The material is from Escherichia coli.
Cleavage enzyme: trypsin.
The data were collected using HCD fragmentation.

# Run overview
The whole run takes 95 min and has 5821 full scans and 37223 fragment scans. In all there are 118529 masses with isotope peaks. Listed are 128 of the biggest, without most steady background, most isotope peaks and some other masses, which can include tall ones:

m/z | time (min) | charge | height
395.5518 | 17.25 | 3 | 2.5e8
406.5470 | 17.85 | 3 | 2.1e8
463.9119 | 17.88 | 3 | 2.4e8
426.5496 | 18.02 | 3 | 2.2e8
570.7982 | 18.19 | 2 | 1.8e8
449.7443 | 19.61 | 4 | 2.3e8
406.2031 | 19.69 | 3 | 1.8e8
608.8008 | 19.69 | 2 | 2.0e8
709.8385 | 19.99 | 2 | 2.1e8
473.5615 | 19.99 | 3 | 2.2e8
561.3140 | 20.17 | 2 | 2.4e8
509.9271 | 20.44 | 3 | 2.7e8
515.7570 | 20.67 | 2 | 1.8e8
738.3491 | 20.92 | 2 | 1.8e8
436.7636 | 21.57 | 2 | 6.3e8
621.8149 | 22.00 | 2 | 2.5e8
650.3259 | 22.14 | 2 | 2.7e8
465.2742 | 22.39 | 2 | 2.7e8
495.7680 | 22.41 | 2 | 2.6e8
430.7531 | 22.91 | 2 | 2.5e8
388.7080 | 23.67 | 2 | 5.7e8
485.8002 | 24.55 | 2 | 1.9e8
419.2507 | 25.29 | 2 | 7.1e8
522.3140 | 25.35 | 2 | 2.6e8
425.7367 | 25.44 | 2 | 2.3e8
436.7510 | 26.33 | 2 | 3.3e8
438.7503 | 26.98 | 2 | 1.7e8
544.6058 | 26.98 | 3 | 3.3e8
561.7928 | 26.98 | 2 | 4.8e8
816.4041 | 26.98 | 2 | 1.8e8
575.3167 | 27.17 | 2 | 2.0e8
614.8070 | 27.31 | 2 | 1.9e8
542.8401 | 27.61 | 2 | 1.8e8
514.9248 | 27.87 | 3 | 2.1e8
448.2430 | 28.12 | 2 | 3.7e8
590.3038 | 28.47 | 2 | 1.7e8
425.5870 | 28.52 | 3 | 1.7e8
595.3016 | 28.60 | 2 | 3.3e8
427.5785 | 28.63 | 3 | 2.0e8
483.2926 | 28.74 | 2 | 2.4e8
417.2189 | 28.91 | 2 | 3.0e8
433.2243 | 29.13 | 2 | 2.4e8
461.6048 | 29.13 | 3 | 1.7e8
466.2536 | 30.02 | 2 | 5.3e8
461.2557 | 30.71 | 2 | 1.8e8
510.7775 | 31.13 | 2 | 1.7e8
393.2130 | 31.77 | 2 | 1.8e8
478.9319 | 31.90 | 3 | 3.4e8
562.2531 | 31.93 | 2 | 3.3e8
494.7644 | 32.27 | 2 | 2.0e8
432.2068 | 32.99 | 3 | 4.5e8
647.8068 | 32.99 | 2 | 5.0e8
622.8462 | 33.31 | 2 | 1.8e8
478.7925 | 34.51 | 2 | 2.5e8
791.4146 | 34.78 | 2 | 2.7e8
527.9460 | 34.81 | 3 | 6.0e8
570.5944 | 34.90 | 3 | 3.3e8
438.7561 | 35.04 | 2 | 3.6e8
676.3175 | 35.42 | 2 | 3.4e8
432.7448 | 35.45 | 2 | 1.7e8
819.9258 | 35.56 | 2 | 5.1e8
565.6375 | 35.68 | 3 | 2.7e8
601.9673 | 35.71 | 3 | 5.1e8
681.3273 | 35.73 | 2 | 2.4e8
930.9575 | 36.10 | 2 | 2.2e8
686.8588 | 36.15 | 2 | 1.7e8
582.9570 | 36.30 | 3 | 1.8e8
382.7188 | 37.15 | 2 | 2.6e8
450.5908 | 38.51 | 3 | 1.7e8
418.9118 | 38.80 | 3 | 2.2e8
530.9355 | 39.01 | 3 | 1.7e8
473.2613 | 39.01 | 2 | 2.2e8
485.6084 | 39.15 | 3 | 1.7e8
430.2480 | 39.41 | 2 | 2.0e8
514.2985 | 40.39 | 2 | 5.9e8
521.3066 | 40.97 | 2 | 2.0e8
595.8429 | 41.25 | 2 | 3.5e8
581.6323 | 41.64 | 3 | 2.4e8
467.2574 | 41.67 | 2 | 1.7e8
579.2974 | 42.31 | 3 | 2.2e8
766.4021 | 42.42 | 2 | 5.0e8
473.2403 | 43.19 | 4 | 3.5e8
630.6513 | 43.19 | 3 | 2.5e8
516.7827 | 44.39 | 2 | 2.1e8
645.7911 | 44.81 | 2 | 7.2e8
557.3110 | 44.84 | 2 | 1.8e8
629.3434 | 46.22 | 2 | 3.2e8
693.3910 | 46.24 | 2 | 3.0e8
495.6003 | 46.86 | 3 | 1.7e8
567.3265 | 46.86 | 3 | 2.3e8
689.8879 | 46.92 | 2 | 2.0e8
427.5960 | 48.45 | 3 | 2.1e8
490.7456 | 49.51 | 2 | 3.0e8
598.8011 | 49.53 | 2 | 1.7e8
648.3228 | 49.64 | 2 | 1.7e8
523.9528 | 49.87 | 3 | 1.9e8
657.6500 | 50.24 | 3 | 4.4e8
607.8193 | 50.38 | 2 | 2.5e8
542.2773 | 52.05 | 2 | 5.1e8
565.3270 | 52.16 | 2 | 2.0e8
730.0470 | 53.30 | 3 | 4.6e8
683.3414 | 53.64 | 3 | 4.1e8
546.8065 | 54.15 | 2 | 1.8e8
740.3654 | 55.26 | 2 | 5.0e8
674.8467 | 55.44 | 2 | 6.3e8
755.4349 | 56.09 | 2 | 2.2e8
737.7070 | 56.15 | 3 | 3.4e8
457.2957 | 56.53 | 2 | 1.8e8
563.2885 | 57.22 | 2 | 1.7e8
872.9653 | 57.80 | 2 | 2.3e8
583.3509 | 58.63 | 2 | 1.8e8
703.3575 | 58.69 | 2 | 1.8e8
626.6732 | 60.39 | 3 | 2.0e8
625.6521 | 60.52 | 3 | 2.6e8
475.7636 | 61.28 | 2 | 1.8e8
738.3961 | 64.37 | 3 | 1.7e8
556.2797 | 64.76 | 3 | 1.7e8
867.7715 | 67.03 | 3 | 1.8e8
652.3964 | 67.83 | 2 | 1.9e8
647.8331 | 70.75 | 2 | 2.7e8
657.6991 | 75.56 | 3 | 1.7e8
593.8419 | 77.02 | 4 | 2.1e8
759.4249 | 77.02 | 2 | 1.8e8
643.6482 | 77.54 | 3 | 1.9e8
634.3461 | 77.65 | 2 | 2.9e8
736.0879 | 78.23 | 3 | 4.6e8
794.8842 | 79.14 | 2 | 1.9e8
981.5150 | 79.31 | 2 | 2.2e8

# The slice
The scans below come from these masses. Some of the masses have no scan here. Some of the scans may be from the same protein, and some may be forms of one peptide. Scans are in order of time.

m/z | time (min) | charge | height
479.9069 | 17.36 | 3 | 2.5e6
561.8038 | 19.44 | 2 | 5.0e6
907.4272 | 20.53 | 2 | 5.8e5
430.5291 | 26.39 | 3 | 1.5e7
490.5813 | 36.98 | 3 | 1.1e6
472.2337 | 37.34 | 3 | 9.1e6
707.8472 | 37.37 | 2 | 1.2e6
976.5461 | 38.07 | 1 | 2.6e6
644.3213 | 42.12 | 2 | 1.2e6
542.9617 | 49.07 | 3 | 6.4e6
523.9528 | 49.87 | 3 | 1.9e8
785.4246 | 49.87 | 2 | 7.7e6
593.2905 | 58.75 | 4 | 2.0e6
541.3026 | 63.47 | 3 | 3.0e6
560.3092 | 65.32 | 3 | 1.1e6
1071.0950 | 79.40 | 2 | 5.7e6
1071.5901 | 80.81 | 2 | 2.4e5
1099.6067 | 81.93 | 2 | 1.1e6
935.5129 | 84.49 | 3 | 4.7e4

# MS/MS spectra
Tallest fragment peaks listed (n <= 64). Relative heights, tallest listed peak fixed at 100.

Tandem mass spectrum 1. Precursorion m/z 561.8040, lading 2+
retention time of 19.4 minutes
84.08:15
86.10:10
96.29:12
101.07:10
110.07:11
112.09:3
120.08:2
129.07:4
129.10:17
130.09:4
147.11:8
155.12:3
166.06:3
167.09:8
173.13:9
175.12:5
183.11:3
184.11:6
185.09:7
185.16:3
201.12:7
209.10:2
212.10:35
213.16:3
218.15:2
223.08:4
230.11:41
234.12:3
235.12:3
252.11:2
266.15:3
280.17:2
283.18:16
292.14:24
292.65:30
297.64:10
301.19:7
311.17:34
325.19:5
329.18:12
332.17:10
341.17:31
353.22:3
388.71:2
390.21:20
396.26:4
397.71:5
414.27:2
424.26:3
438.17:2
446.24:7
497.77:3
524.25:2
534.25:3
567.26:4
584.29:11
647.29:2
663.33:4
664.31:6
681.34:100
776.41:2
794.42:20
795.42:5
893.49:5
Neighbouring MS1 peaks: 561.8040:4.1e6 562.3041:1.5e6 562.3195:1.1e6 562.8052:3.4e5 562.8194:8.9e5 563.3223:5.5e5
Leading candidate: unknown

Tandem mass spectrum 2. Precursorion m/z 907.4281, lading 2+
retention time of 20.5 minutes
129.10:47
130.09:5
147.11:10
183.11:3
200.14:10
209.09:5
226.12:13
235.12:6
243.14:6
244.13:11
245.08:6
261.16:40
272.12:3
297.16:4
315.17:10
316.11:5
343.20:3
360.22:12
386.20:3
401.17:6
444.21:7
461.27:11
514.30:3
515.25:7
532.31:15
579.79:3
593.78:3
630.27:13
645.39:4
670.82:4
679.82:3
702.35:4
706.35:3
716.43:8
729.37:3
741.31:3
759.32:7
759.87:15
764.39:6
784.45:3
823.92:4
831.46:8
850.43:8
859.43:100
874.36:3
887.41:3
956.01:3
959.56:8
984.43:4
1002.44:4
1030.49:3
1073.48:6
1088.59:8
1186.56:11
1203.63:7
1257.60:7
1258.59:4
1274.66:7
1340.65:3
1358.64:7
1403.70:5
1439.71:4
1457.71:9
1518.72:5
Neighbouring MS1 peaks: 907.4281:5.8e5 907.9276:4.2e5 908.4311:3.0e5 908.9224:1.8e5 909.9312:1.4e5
Leading candidate: unassigned

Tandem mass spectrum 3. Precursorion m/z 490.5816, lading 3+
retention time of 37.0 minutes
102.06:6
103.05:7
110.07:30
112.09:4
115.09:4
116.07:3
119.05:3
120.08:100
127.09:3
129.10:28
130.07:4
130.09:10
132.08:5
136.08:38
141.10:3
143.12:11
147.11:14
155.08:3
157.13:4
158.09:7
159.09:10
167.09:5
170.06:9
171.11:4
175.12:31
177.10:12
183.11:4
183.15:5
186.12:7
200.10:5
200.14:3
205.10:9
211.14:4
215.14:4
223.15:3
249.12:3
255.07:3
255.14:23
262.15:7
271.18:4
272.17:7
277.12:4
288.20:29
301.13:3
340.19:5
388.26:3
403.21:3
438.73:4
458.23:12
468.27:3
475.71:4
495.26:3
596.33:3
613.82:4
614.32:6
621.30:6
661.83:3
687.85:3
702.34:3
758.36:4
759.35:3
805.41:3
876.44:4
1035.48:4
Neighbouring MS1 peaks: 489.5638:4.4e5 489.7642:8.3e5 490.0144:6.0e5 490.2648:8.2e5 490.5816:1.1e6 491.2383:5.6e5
Leading candidate: FGFELAAH(+57.02)HDLR
Confidence in the match: 0.35
Also possible: FGFELAAHH(+57.02)DLR, 0.35
Identified fragments (top candidate): immonium E at 102.06, immonium H at 110.07, immonium R-NH3 at 112.09, immonium F at 120.08, y1-NH3 at 158.09, y1 at 175.12, a2 at 177.10, b2 at 205.10, int(FE-CO) at 249.12, y2-NH3 at 271.18, int(FE) at 277.12, y2 at 288.20, y6++ at 403.21, y7++ at 438.73, y8++ at 495.26, y11++ at 661.83, y6 at 805.41, y7 at 876.44

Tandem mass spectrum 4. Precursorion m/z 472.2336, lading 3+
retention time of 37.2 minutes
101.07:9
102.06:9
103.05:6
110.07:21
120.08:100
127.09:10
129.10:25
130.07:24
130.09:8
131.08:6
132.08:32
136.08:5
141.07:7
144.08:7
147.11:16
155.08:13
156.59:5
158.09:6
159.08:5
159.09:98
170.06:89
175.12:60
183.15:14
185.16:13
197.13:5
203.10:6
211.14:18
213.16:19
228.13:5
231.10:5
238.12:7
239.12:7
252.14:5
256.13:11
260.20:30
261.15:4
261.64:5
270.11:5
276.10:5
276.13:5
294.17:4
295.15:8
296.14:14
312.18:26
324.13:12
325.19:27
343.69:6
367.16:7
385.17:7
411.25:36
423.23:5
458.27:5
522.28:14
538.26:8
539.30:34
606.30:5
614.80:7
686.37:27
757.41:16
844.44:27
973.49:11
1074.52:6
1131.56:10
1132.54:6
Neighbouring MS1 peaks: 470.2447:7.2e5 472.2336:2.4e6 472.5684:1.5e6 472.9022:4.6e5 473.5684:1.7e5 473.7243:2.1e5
Leading candidate: WPGTESAFQVHR
Confidence in the match: 0.99
Identified fragments: immonium Q at 101.07, immonium E at 102.06, immonium H at 110.07, immonium F at 120.08, int(PG-CO) at 127.09, int(GT-CO) at 131.08, int(GT-H2O) at 141.07, int(PG) at 155.08, y2++ at 156.59, y1-NH3 at 158.09, int(GT) at 159.08, immonium W at 159.09, y1 at 175.12, int(TE-CO) at 203.10, int(QV) at 228.13, int(TE) at 231.10, int(PGT-H2O) at 238.12, int(PGT) at 256.13, y4-NH3++ at 261.64, int(FQ) at 276.13, y2-H2O at 294.17, y2-NH3 at 295.15, y2 at 312.18, y5++ at 343.69, int(PGTE) at 385.17, y3 at 411.25, y4-NH3 at 522.28, y4 at 539.30, y11++ at 614.80, y5 at 686.37, y6 at 757.41, y7 at 844.44, y8 at 973.49, y10 at 1131.56

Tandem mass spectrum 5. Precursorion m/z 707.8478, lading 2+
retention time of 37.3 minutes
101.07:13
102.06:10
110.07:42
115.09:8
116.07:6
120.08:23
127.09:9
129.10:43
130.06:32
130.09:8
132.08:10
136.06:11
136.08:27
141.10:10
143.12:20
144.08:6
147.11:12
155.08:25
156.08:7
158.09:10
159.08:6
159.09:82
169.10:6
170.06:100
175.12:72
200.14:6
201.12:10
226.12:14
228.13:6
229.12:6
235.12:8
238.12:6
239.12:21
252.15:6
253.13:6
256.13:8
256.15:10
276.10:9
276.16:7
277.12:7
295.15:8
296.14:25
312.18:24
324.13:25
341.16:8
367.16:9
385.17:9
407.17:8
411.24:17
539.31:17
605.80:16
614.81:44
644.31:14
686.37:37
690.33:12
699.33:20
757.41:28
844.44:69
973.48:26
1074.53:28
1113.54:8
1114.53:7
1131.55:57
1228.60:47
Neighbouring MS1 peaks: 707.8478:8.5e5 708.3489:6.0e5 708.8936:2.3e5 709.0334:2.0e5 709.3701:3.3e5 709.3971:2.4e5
Same neutral mass as scan 4, at another charge and at about the same time. The peaks in common include scan 4's y3, y4, y5, y6, y7, y8, y10 and y11++.
Leading candidate: WPGTESAFQVHR
Confidence in the match: 0.99
Identified fragments: immonium Q at 101.07, immonium E at 102.06, immonium H at 110.07, immonium F at 120.08, int(PG-CO) at 127.09, int(PG) at 155.08, y1-NH3 at 158.09, int(GT) at 159.08, immonium W at 159.09, y1 at 175.12, int(QV-CO) at 200.14, int(QV) at 228.13, int(PGT-H2O) at 238.12, int(PGT) at 256.13, a2 at 256.15, y2-NH3 at 295.15, y2 at 312.18, b3 at 341.16, int(PGTE) at 385.17, y3 at 411.24, y4 at 539.31, y11-H2O++ at 605.80, y11++ at 614.81, y5 at 686.37, prec-NH3++ at 699.33, y6 at 757.41, y7 at 844.44, y8 at 973.48, y9 at 1074.53, y10-H2O at 1113.54, y10-NH3 at 1114.53, y10 at 1131.55, y11 at 1228.60

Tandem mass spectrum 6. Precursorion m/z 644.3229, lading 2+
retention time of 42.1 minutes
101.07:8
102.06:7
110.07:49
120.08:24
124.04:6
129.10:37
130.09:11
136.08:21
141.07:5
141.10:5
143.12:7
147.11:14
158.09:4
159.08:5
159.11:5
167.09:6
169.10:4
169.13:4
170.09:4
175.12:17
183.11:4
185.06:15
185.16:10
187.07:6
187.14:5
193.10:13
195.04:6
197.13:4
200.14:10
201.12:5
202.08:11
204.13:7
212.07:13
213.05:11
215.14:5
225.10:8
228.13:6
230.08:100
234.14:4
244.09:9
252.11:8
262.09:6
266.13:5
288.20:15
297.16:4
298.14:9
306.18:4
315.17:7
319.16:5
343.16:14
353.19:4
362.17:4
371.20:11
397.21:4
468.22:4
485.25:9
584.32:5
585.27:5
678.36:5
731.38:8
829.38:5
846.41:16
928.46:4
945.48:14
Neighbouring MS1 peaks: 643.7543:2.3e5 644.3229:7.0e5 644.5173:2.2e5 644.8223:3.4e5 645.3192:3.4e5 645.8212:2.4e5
Leading candidate: DNIVDFVNHSK
Confidence in the match: 0.99
Identified fragments: immonium H at 110.07, immonium F at 120.08, y1-H2O at 129.10, y1-NH3 at 130.09, y1 at 147.11, int(NI-CO) at 200.14, a2 at 202.08, b2-H2O at 212.07, b2-NH3 at 213.05, int(HS) at 225.10, int(NI) at 228.13, b2 at 230.08, y2 at 234.14, int(NH) at 252.11, a3 at 315.17, b3 at 343.16, y3-H2O at 353.19, int(VDF) at 362.17, y3 at 371.20, y4-NH3 at 468.22, y4 at 485.25, y5 at 584.32, y6 at 731.38, y7-NH3 at 829.38, y7 at 846.41, y8-NH3 at 928.46, y8 at 945.48

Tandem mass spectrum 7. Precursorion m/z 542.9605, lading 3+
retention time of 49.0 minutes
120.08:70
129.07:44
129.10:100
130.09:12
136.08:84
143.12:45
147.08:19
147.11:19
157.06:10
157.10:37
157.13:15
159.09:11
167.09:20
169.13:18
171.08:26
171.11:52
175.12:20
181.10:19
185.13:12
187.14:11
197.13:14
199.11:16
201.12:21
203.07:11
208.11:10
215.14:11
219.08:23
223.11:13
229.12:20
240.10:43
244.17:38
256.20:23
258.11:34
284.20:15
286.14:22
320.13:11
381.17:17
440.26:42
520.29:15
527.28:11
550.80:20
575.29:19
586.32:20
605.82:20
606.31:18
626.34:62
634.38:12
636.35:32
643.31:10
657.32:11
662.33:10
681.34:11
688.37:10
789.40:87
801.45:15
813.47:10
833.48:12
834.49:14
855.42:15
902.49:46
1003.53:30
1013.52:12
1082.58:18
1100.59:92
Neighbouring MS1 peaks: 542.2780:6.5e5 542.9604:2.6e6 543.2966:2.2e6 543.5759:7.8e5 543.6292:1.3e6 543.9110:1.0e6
Leading candidate: LGVEQPTLYWH(+57.02)VK
Confidence in the match: 0.75
Identified fragments: y1-H2O at 129.10, y1-NH3 at 130.09, immonium Y at 136.08, a2 at 143.12, y1 at 147.11, int(GV) at 157.10, immonium W at 159.09, b2 at 171.11, int(PT-H2O) at 181.10, int(TL-CO) at 187.14, int(TL-H2O) at 197.13, int(PT) at 199.11, int(VE-CO) at 201.12, int(TL) at 215.14, int(VE) at 229.12, int(EQ-H2O) at 240.10, int(EQ) at 258.11, int(GVE) at 286.14, int(WH(+57.02)) at 381.17, y3 at 440.26, b5 at 527.28, y8++ at 550.80, y9-H2O++ at 605.82, y4 at 626.34, y5 at 789.40, int(PTLYWH(+57.02)) at 855.42, y6 at 902.49, y7 at 1003.53, y8-H2O at 1082.58, y8 at 1100.59

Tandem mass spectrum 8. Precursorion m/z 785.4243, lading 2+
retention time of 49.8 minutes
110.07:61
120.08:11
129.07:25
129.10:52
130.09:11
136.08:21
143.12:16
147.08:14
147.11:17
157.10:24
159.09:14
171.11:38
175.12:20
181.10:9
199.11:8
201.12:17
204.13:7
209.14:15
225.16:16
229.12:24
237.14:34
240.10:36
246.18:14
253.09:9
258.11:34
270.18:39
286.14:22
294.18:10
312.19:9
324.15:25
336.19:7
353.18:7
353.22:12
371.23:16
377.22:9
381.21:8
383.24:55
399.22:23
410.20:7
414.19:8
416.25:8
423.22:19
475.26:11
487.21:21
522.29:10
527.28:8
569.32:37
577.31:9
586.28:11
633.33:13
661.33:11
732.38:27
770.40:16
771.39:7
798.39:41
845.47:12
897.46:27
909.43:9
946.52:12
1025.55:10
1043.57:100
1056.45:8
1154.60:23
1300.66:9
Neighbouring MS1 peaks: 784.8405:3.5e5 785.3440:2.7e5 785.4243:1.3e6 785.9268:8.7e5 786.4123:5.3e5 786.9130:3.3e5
Leading candidate: LGVEQPTLYWHVK
Confidence in the match: 0.99
Identified fragments: immonium H at 110.07, y1-H2O at 129.10, y1-NH3 at 130.09, immonium Y at 136.08, a2 at 143.12, y1 at 147.11, int(GV) at 157.10, immonium W at 159.09, b2 at 171.11, int(PT-H2O) at 181.10, int(PT) at 199.11, int(VE-CO) at 201.12, int(HV-CO) at 209.14, int(VE) at 229.12, int(HV) at 237.14, int(EQ-H2O) at 240.10, y2 at 246.18, int(EQ) at 258.11, b3 at 270.18, int(GVE) at 286.14, int(PTL-H2O) at 294.18, int(PTL) at 312.19, int(WH) at 324.15, a4 at 371.23, b4-H2O at 381.21, y3 at 383.24, b4 at 399.22, int(WHV) at 423.22, int(PTLY) at 475.26, int(YWH) at 487.21, y8++ at 522.29, b5 at 527.28, y4 at 569.32, y9-H2O++ at 577.31, int(YWHV) at 586.28, int(PTLYW) at 661.33, y5 at 732.38, int(PTLYWH) at 798.39, y6 at 845.47, y7 at 946.52, y8-H2O at 1025.55, y8 at 1043.57, y9-NH3 at 1154.60, y10 at 1300.66

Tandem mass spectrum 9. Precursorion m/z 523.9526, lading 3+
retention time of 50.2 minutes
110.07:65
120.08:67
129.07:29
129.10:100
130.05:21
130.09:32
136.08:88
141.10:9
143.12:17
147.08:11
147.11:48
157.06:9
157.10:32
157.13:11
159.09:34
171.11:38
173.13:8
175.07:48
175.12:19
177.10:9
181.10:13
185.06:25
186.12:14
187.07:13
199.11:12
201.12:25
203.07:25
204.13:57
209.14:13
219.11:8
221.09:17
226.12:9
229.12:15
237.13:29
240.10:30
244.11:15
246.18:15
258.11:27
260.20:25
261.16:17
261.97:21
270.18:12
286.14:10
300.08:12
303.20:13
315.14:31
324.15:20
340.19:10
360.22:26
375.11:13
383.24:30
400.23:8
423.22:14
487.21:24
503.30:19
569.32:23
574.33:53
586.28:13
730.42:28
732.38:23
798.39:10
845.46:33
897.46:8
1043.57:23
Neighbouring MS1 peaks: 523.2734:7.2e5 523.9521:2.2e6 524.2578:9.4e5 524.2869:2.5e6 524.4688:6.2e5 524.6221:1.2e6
Same neutral mass as scan 8, at another charge and at about the same time. Shared peaks include scan 8's b3, y1, y2, y3, y4, y5, y6 and y8.
Leading candidate: LGVEQPTLYWHVK
Confidence in the match: 0.99
Identified fragments: immonium H at 110.07, y1-H2O at 129.10, y1-NH3 at 130.09, immonium Y at 136.08, a2 at 143.12, y1 at 147.11, immonium W at 159.09, b2 at 171.11, y2 at 246.18, b3 at 270.18, int(GVE) at 286.14, y3 at 383.24, int(WHV) at 423.22, int(YWH) at 487.21, y4 at 569.32, int(YWHV) at 586.28, y5 at 732.38, int(PTLYWH) at 798.39, y6 at 845.46, y8 at 1043.57

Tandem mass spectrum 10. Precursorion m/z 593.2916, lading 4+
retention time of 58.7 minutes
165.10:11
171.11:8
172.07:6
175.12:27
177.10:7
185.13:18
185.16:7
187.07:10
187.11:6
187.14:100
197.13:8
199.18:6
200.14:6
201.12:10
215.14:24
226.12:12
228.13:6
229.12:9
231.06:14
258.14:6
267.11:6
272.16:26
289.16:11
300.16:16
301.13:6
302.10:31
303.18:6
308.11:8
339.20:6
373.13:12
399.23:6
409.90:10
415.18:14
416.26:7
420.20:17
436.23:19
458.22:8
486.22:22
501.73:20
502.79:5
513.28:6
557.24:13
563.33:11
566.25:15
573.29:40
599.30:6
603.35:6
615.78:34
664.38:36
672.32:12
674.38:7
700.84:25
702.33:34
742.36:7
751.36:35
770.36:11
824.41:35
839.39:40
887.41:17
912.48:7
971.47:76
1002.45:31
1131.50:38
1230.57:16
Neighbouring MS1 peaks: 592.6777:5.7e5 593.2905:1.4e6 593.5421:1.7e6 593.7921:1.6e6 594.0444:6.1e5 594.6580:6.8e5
Leading candidate: LADDALNGVTGLVEYHEHFNR
Confidence in the match: 0.99
Identified fragments: int(GL) at 171.11, int(NG) at 172.07, y1 at 175.12, b2 at 185.13, int(AD) at 187.07, int(LN-CO) at 200.14, int(VT) at 201.12, int(LN) at 228.13, int(VE) at 229.12, int(DD) at 231.06, int(GVT) at 258.14, int(HE) at 267.11, a3 at 272.16, y2 at 289.16, b3 at 300.16, int(YH) at 301.13, int(ADD) at 302.10, int(ADDA) at 373.13, int(GLVE) at 399.23, b4 at 415.18, y6++ at 420.20, y3 at 436.23, a5 at 458.22, b5 at 486.22, y7++ at 501.73, y8-H2O++ at 557.24, y8++ at 566.25, y4 at 573.29, b6 at 599.30, y9++ at 615.78, y10++ at 672.32, y11++ at 700.84, y5 at 702.33, y12-H2O++ at 742.36, y12++ at 751.36, b8 at 770.36, y6 at 839.39, y7 at 1002.45, y8 at 1131.50, y9 at 1230.57

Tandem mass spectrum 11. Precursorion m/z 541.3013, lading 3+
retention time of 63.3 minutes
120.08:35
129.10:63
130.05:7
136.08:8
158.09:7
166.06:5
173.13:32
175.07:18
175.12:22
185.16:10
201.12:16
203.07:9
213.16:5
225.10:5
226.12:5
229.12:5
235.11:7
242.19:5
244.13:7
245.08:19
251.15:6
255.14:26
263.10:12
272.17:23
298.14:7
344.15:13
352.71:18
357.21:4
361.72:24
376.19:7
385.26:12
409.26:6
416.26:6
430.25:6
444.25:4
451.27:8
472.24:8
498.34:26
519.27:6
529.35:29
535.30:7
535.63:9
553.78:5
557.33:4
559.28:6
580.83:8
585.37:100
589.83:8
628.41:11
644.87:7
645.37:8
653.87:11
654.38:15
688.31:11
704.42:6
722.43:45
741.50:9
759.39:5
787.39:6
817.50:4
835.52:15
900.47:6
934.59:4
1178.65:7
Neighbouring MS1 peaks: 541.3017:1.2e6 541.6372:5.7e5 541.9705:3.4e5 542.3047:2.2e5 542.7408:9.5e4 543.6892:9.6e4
Leading candidate: DSLKDEVLHSLLPR
Confidence in the match: 0.99
Identified fragments: y1-NH3 at 158.09, int(SL-CO) at 173.13, a2 at 175.07, y1 at 175.12, int(VL-CO) at 185.16, int(SL) at 201.12, b2 at 203.07, int(VL) at 213.16, int(HS) at 225.10, int(EV) at 229.12, int(LK) at 242.19, int(KD) at 244.13, int(DE) at 245.08, int(LH) at 251.15, y2-NH3 at 255.14, y2 at 272.17, b3-H2O at 298.14, int(DEV) at 344.15, y6-H2O++ at 352.71, int(LKD) at 357.21, y6++ at 361.72, y3 at 385.26, y7-H2O++ at 409.26, b4 at 444.25, int(LHSL) at 451.27, int(KDEV) at 472.24, y4 at 498.34, b9++ at 519.27, prec-H2O+++ at 535.30, prec-NH3+++ at 535.63, b10-H2O++ at 553.78, b5 at 559.28, y10-H2O++ at 580.83, y5 at 585.37, y10++ at 589.83, y11-H2O++ at 644.87, y11-NH3++ at 645.37, y11++ at 653.87, b6 at 688.31, y6-H2O at 704.42, y6 at 722.43, a7 at 759.39, b7 at 787.39, y7-H2O at 817.50, y7 at 835.52, b8 at 900.47, y8 at 934.59, y10 at 1178.65

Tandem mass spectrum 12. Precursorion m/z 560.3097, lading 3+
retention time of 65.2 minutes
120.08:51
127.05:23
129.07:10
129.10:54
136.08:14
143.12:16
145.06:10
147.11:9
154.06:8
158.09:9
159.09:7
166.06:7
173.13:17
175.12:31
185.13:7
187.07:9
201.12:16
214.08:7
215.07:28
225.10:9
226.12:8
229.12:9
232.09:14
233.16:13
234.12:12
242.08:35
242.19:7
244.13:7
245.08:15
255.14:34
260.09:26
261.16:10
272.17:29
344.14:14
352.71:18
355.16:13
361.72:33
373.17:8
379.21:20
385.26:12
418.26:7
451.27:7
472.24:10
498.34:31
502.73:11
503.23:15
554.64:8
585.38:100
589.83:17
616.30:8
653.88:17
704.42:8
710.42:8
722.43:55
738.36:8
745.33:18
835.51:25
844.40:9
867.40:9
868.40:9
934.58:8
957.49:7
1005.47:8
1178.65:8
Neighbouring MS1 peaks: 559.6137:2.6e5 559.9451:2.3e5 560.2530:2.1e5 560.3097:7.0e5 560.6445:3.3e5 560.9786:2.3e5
Compared with scan 11, the neutral mass is about 57.03 Da heavier. The peaks in common include that scan's y5, y6, y6++, y7, y8, y10, y10++ and y11++. Shifted by that mass: scan 11's b2 to 260.09, b5 to 616.30, b6 to 745.33, b7 to 844.40, b8 to 957.49.
Leading candidate: (+57.02)-DSLKDEVLHSLLPR
Confidence in the match: 0.70
Identified fragments: a1 at 145.06, y1-NH3 at 158.09, int(SL-CO) at 173.13, y1 at 175.12, int(SL) at 201.12, int(HS) at 225.10, int(EV) at 229.12, a2 at 232.09, b2-H2O at 242.08, int(LK) at 242.19, int(KD) at 244.13, int(DE) at 245.08, y2-NH3 at 255.14, b2 at 260.09, y2 at 272.17, int(DEV) at 344.14, y6-H2O++ at 352.71, b3-H2O at 355.16, y6++ at 361.72, b3 at 373.17, y3 at 385.26, y7++ at 418.26, int(LHSL) at 451.27, int(KDEV) at 472.24, y4 at 498.34, y5 at 585.38, y10++ at 589.83, b5 at 616.30, y11++ at 653.88, y6-H2O at 704.42, y12++ at 710.42, y6 at 722.43, b6 at 745.33, y7 at 835.51, b7 at 844.40, y8 at 934.58, b8 at 957.49, y10 at 1178.65

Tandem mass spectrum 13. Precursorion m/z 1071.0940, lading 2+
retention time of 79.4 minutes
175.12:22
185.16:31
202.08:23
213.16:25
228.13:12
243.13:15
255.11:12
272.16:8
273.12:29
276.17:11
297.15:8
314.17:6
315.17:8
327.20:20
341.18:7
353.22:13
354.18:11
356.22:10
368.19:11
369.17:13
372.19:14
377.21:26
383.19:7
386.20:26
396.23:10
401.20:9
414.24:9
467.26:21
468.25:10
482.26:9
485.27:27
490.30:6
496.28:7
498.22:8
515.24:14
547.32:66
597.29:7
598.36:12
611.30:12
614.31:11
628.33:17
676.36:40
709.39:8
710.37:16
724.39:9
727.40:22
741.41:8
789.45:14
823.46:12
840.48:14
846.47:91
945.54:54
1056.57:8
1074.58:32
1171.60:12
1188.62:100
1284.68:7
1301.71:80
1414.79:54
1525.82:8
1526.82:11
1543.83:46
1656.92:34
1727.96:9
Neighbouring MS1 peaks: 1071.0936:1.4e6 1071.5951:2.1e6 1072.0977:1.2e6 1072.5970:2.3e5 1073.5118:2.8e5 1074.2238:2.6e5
Leading candidate: VINSALELLNEVGIEGLTTR
Confidence in the match: 0.99
Identified fragments: y1 at 175.12, a2 at 185.16, int(NS) at 202.08, b2 at 213.16, int(IN) at 228.13, int(LE) at 243.13, int(NSA-H2O) at 255.11, int(SAL) at 272.16, int(NSA) at 273.12, y2 at 276.17, int(INS-H2O) at 297.15, int(ALE) at 314.17, int(INS) at 315.17, b3 at 327.20, int(LEL) at 356.22, y3 at 377.21, int(INSA) at 386.20, b4-H2O at 396.23, int(SALE) at 401.20, b5-H2O at 467.26, b5-NH3 at 468.25, b5 at 485.27, y4 at 490.30, y5 at 547.32, b6 at 598.36, y6 at 676.36, b7-H2O at 709.39, b7-NH3 at 710.37, b7 at 727.40, y7 at 789.45, b8-NH3 at 823.46, b8 at 840.48, y8 at 846.47, y9 at 945.54, y10-H2O at 1056.57, y10 at 1074.58, y11-NH3 at 1171.60, y11 at 1188.62, y12-NH3 at 1284.68, y12 at 1301.71, y13 at 1414.79, y14-H2O at 1525.82, y14-NH3 at 1526.82, y14 at 1543.83, y15 at 1656.92, y16 at 1727.96

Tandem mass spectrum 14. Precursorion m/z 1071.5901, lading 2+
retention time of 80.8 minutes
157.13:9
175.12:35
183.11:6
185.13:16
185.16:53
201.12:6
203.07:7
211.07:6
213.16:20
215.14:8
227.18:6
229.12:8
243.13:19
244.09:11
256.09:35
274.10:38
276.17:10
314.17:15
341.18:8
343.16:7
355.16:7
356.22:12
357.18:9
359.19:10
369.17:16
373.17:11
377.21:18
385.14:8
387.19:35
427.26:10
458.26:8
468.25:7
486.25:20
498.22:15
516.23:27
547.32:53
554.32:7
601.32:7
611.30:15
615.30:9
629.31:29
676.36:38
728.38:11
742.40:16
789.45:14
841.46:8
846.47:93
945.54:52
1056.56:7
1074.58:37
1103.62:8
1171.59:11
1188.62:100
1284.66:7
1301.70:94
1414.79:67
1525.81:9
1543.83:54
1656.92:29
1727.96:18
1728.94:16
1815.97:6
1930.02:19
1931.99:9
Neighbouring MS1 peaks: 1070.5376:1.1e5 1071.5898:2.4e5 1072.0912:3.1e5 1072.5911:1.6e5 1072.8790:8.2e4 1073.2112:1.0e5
Against scan 13, this peptide measures about 0.99 Da heavier. Recurring here: that scan's y9, y10, y11, y12, y13, y14, y15 and y16. Moved by the same mass: scan 13's b5 to 486.25, b7 to 728.38, b8 to 841.46.
Leading candidate: VIN(+0.98)SALELLNEVGIEGLTTR
Confidence in the match: 0.80
Identified fragments: int(AL-CO) at 157.13, y1 at 175.12, int(AL) at 185.13, a2 at 185.16, int(IN(+0.98)-CO) at 201.12, int(N(+0.98)S) at 203.07, b2 at 213.16, int(LT) at 215.14, int(LL) at 227.18, int(IN(+0.98)) at 229.12, int(LE) at 243.13, int(NE) at 244.09, int(N(+0.98)SA-H2O) at 256.09, int(N(+0.98)SA) at 274.10, y2 at 276.17, int(ALE) at 314.17, int(NEV) at 343.16, int(LEL) at 356.22, int(LNE) at 357.18, y3 at 377.21, int(IN(+0.98)SA) at 387.19, int(ALEL) at 427.26, a5 at 458.26, b5-H2O at 468.25, b5 at 486.25, y5 at 547.32, y6 at 676.36, b7 at 728.38, y7 at 789.45, b8 at 841.46, y8 at 846.47, y9 at 945.54, y10-H2O at 1056.56, y10 at 1074.58, y11-NH3 at 1171.59, y11 at 1188.62, y12 at 1301.70, y13 at 1414.79, y14-H2O at 1525.81, y14 at 1543.83, y15 at 1656.92, y16 at 1727.96, y18 at 1930.02

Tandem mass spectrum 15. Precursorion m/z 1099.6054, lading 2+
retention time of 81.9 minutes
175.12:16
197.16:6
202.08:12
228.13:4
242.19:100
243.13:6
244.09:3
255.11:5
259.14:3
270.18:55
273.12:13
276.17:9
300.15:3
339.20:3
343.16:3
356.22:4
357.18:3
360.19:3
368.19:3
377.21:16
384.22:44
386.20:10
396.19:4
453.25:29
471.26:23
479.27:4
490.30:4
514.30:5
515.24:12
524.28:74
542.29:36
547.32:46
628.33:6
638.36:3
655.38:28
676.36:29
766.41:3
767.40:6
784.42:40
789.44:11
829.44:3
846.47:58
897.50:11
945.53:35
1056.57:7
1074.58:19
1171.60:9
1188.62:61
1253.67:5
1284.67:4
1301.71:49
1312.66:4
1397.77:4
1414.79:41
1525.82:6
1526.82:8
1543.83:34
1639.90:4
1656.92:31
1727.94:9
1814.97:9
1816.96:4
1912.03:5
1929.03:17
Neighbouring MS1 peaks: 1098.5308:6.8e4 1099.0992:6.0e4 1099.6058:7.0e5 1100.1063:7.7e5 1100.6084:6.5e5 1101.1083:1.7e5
Against scan 13, this peptide measures about 57.02 Da heavier. Recurring here: scan 13's y9, y10, y11, y12, y13, y14, y15 and y16. Shifted by that mass: scan 13's b2 to 270.18, b3 to 384.22, b5 to 542.29, b6 to 655.38, b7 to 784.42.
Leading candidate: (+57.02)-VINSALELLNEVGIEGLTTR
Confidence in the match: 0.65
Identified fragments: y1 at 175.12, int(NS) at 202.08, int(IN) at 228.13, a2 at 242.19, int(LE) at 243.13, int(NE) at 244.09, int(NSA-H2O) at 255.11, y2-NH3 at 259.14, b2 at 270.18, int(NSA) at 273.12, y2 at 276.17, int(GIE) at 300.15, int(NEV) at 343.16, int(LNE) at 357.18, y3-NH3 at 360.19, y3 at 377.21, b3 at 384.22, int(INSA) at 386.20, b4-H2O at 453.25, b4 at 471.26, y4 at 490.30, a5 at 514.30, b5-H2O at 524.28, b5 at 542.29, y5 at 547.32, b6 at 655.38, y6 at 676.36, b7-H2O at 766.41, b7-NH3 at 767.40, b7 at 784.42, y7 at 789.44, y8-NH3 at 829.44, y8 at 846.47, b8 at 897.50, y9 at 945.53, y10-H2O at 1056.57, y10 at 1074.58, y11-NH3 at 1171.60, y11 at 1188.62, b11 at 1253.67, y12-NH3 at 1284.67, y12 at 1301.71, y13-NH3 at 1397.77, y13 at 1414.79, y14-H2O at 1525.82, y14-NH3 at 1526.82, y14 at 1543.83, y15-NH3 at 1639.90, y15 at 1656.92, y16 at 1727.94, y17 at 1814.97, y18 at 1929.03

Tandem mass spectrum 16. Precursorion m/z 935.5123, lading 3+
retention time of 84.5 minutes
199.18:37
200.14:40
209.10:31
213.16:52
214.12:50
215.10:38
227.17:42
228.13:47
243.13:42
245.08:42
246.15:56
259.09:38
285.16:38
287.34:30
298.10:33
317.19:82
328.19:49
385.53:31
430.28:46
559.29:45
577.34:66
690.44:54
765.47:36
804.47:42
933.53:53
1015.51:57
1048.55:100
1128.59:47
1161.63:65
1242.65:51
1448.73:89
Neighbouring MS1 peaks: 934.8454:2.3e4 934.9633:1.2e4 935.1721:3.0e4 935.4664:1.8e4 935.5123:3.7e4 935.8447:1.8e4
Leading candidate: none found

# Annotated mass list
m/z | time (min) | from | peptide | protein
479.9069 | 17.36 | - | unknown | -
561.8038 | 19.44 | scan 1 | unknown | -
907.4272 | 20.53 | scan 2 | unknown | -
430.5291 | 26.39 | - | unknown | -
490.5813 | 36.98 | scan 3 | FGFELAAH(+57.02)HDLR (only a guess) | yhbS, if the peptide is right
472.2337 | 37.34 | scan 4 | WPGTESAFQVHR | yhbS
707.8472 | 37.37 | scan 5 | WPGTESAFQVHR | yhbS
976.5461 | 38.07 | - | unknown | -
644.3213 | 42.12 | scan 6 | DNIVDFVNHSK | rluF
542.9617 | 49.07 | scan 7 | LGVEQPTLYWH(+57.02)VK (uncertain) | tetR, if the peptide is right
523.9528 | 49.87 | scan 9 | LGVEQPTLYWHVK | tetR
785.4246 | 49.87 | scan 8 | LGVEQPTLYWHVK | tetR
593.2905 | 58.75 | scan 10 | LADDALNGVTGLVEYHEHFNR | yhbS
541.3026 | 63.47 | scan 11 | DSLKDEVLHSLLPR | rdgC
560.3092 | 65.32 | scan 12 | (+57.02)-DSLKDEVLHSLLPR (uncertain) | rdgC, if the peptide is right
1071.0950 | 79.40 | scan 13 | VINSALELLNEVGIEGLTTR | tetR
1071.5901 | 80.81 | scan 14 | VIN(+0.98)SALELLNEVGIEGLTTR (uncertain) | tetR, if the peptide is right
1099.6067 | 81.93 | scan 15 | (+57.02)-VINSALELLNEVGIEGLTTR (uncertain) | tetR, if the peptide is right
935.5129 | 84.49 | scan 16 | unknown | -

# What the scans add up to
- Scans 4, 5 and 10: 2 peptides of Uncharacterized N-acetyltransferase YhbS (yhbS, P63419). These scans cover residues 134-166 of its 167 residues. Scan 3 may belong here too.
- Scans 8, 9 and 13: 2 peptides of Tetracycline repressor protein (tetR, F2WK53). These scans cover residues 9-28 and 34-46 of its 207 residues. Scans 7, 14 and 15 may belong here too.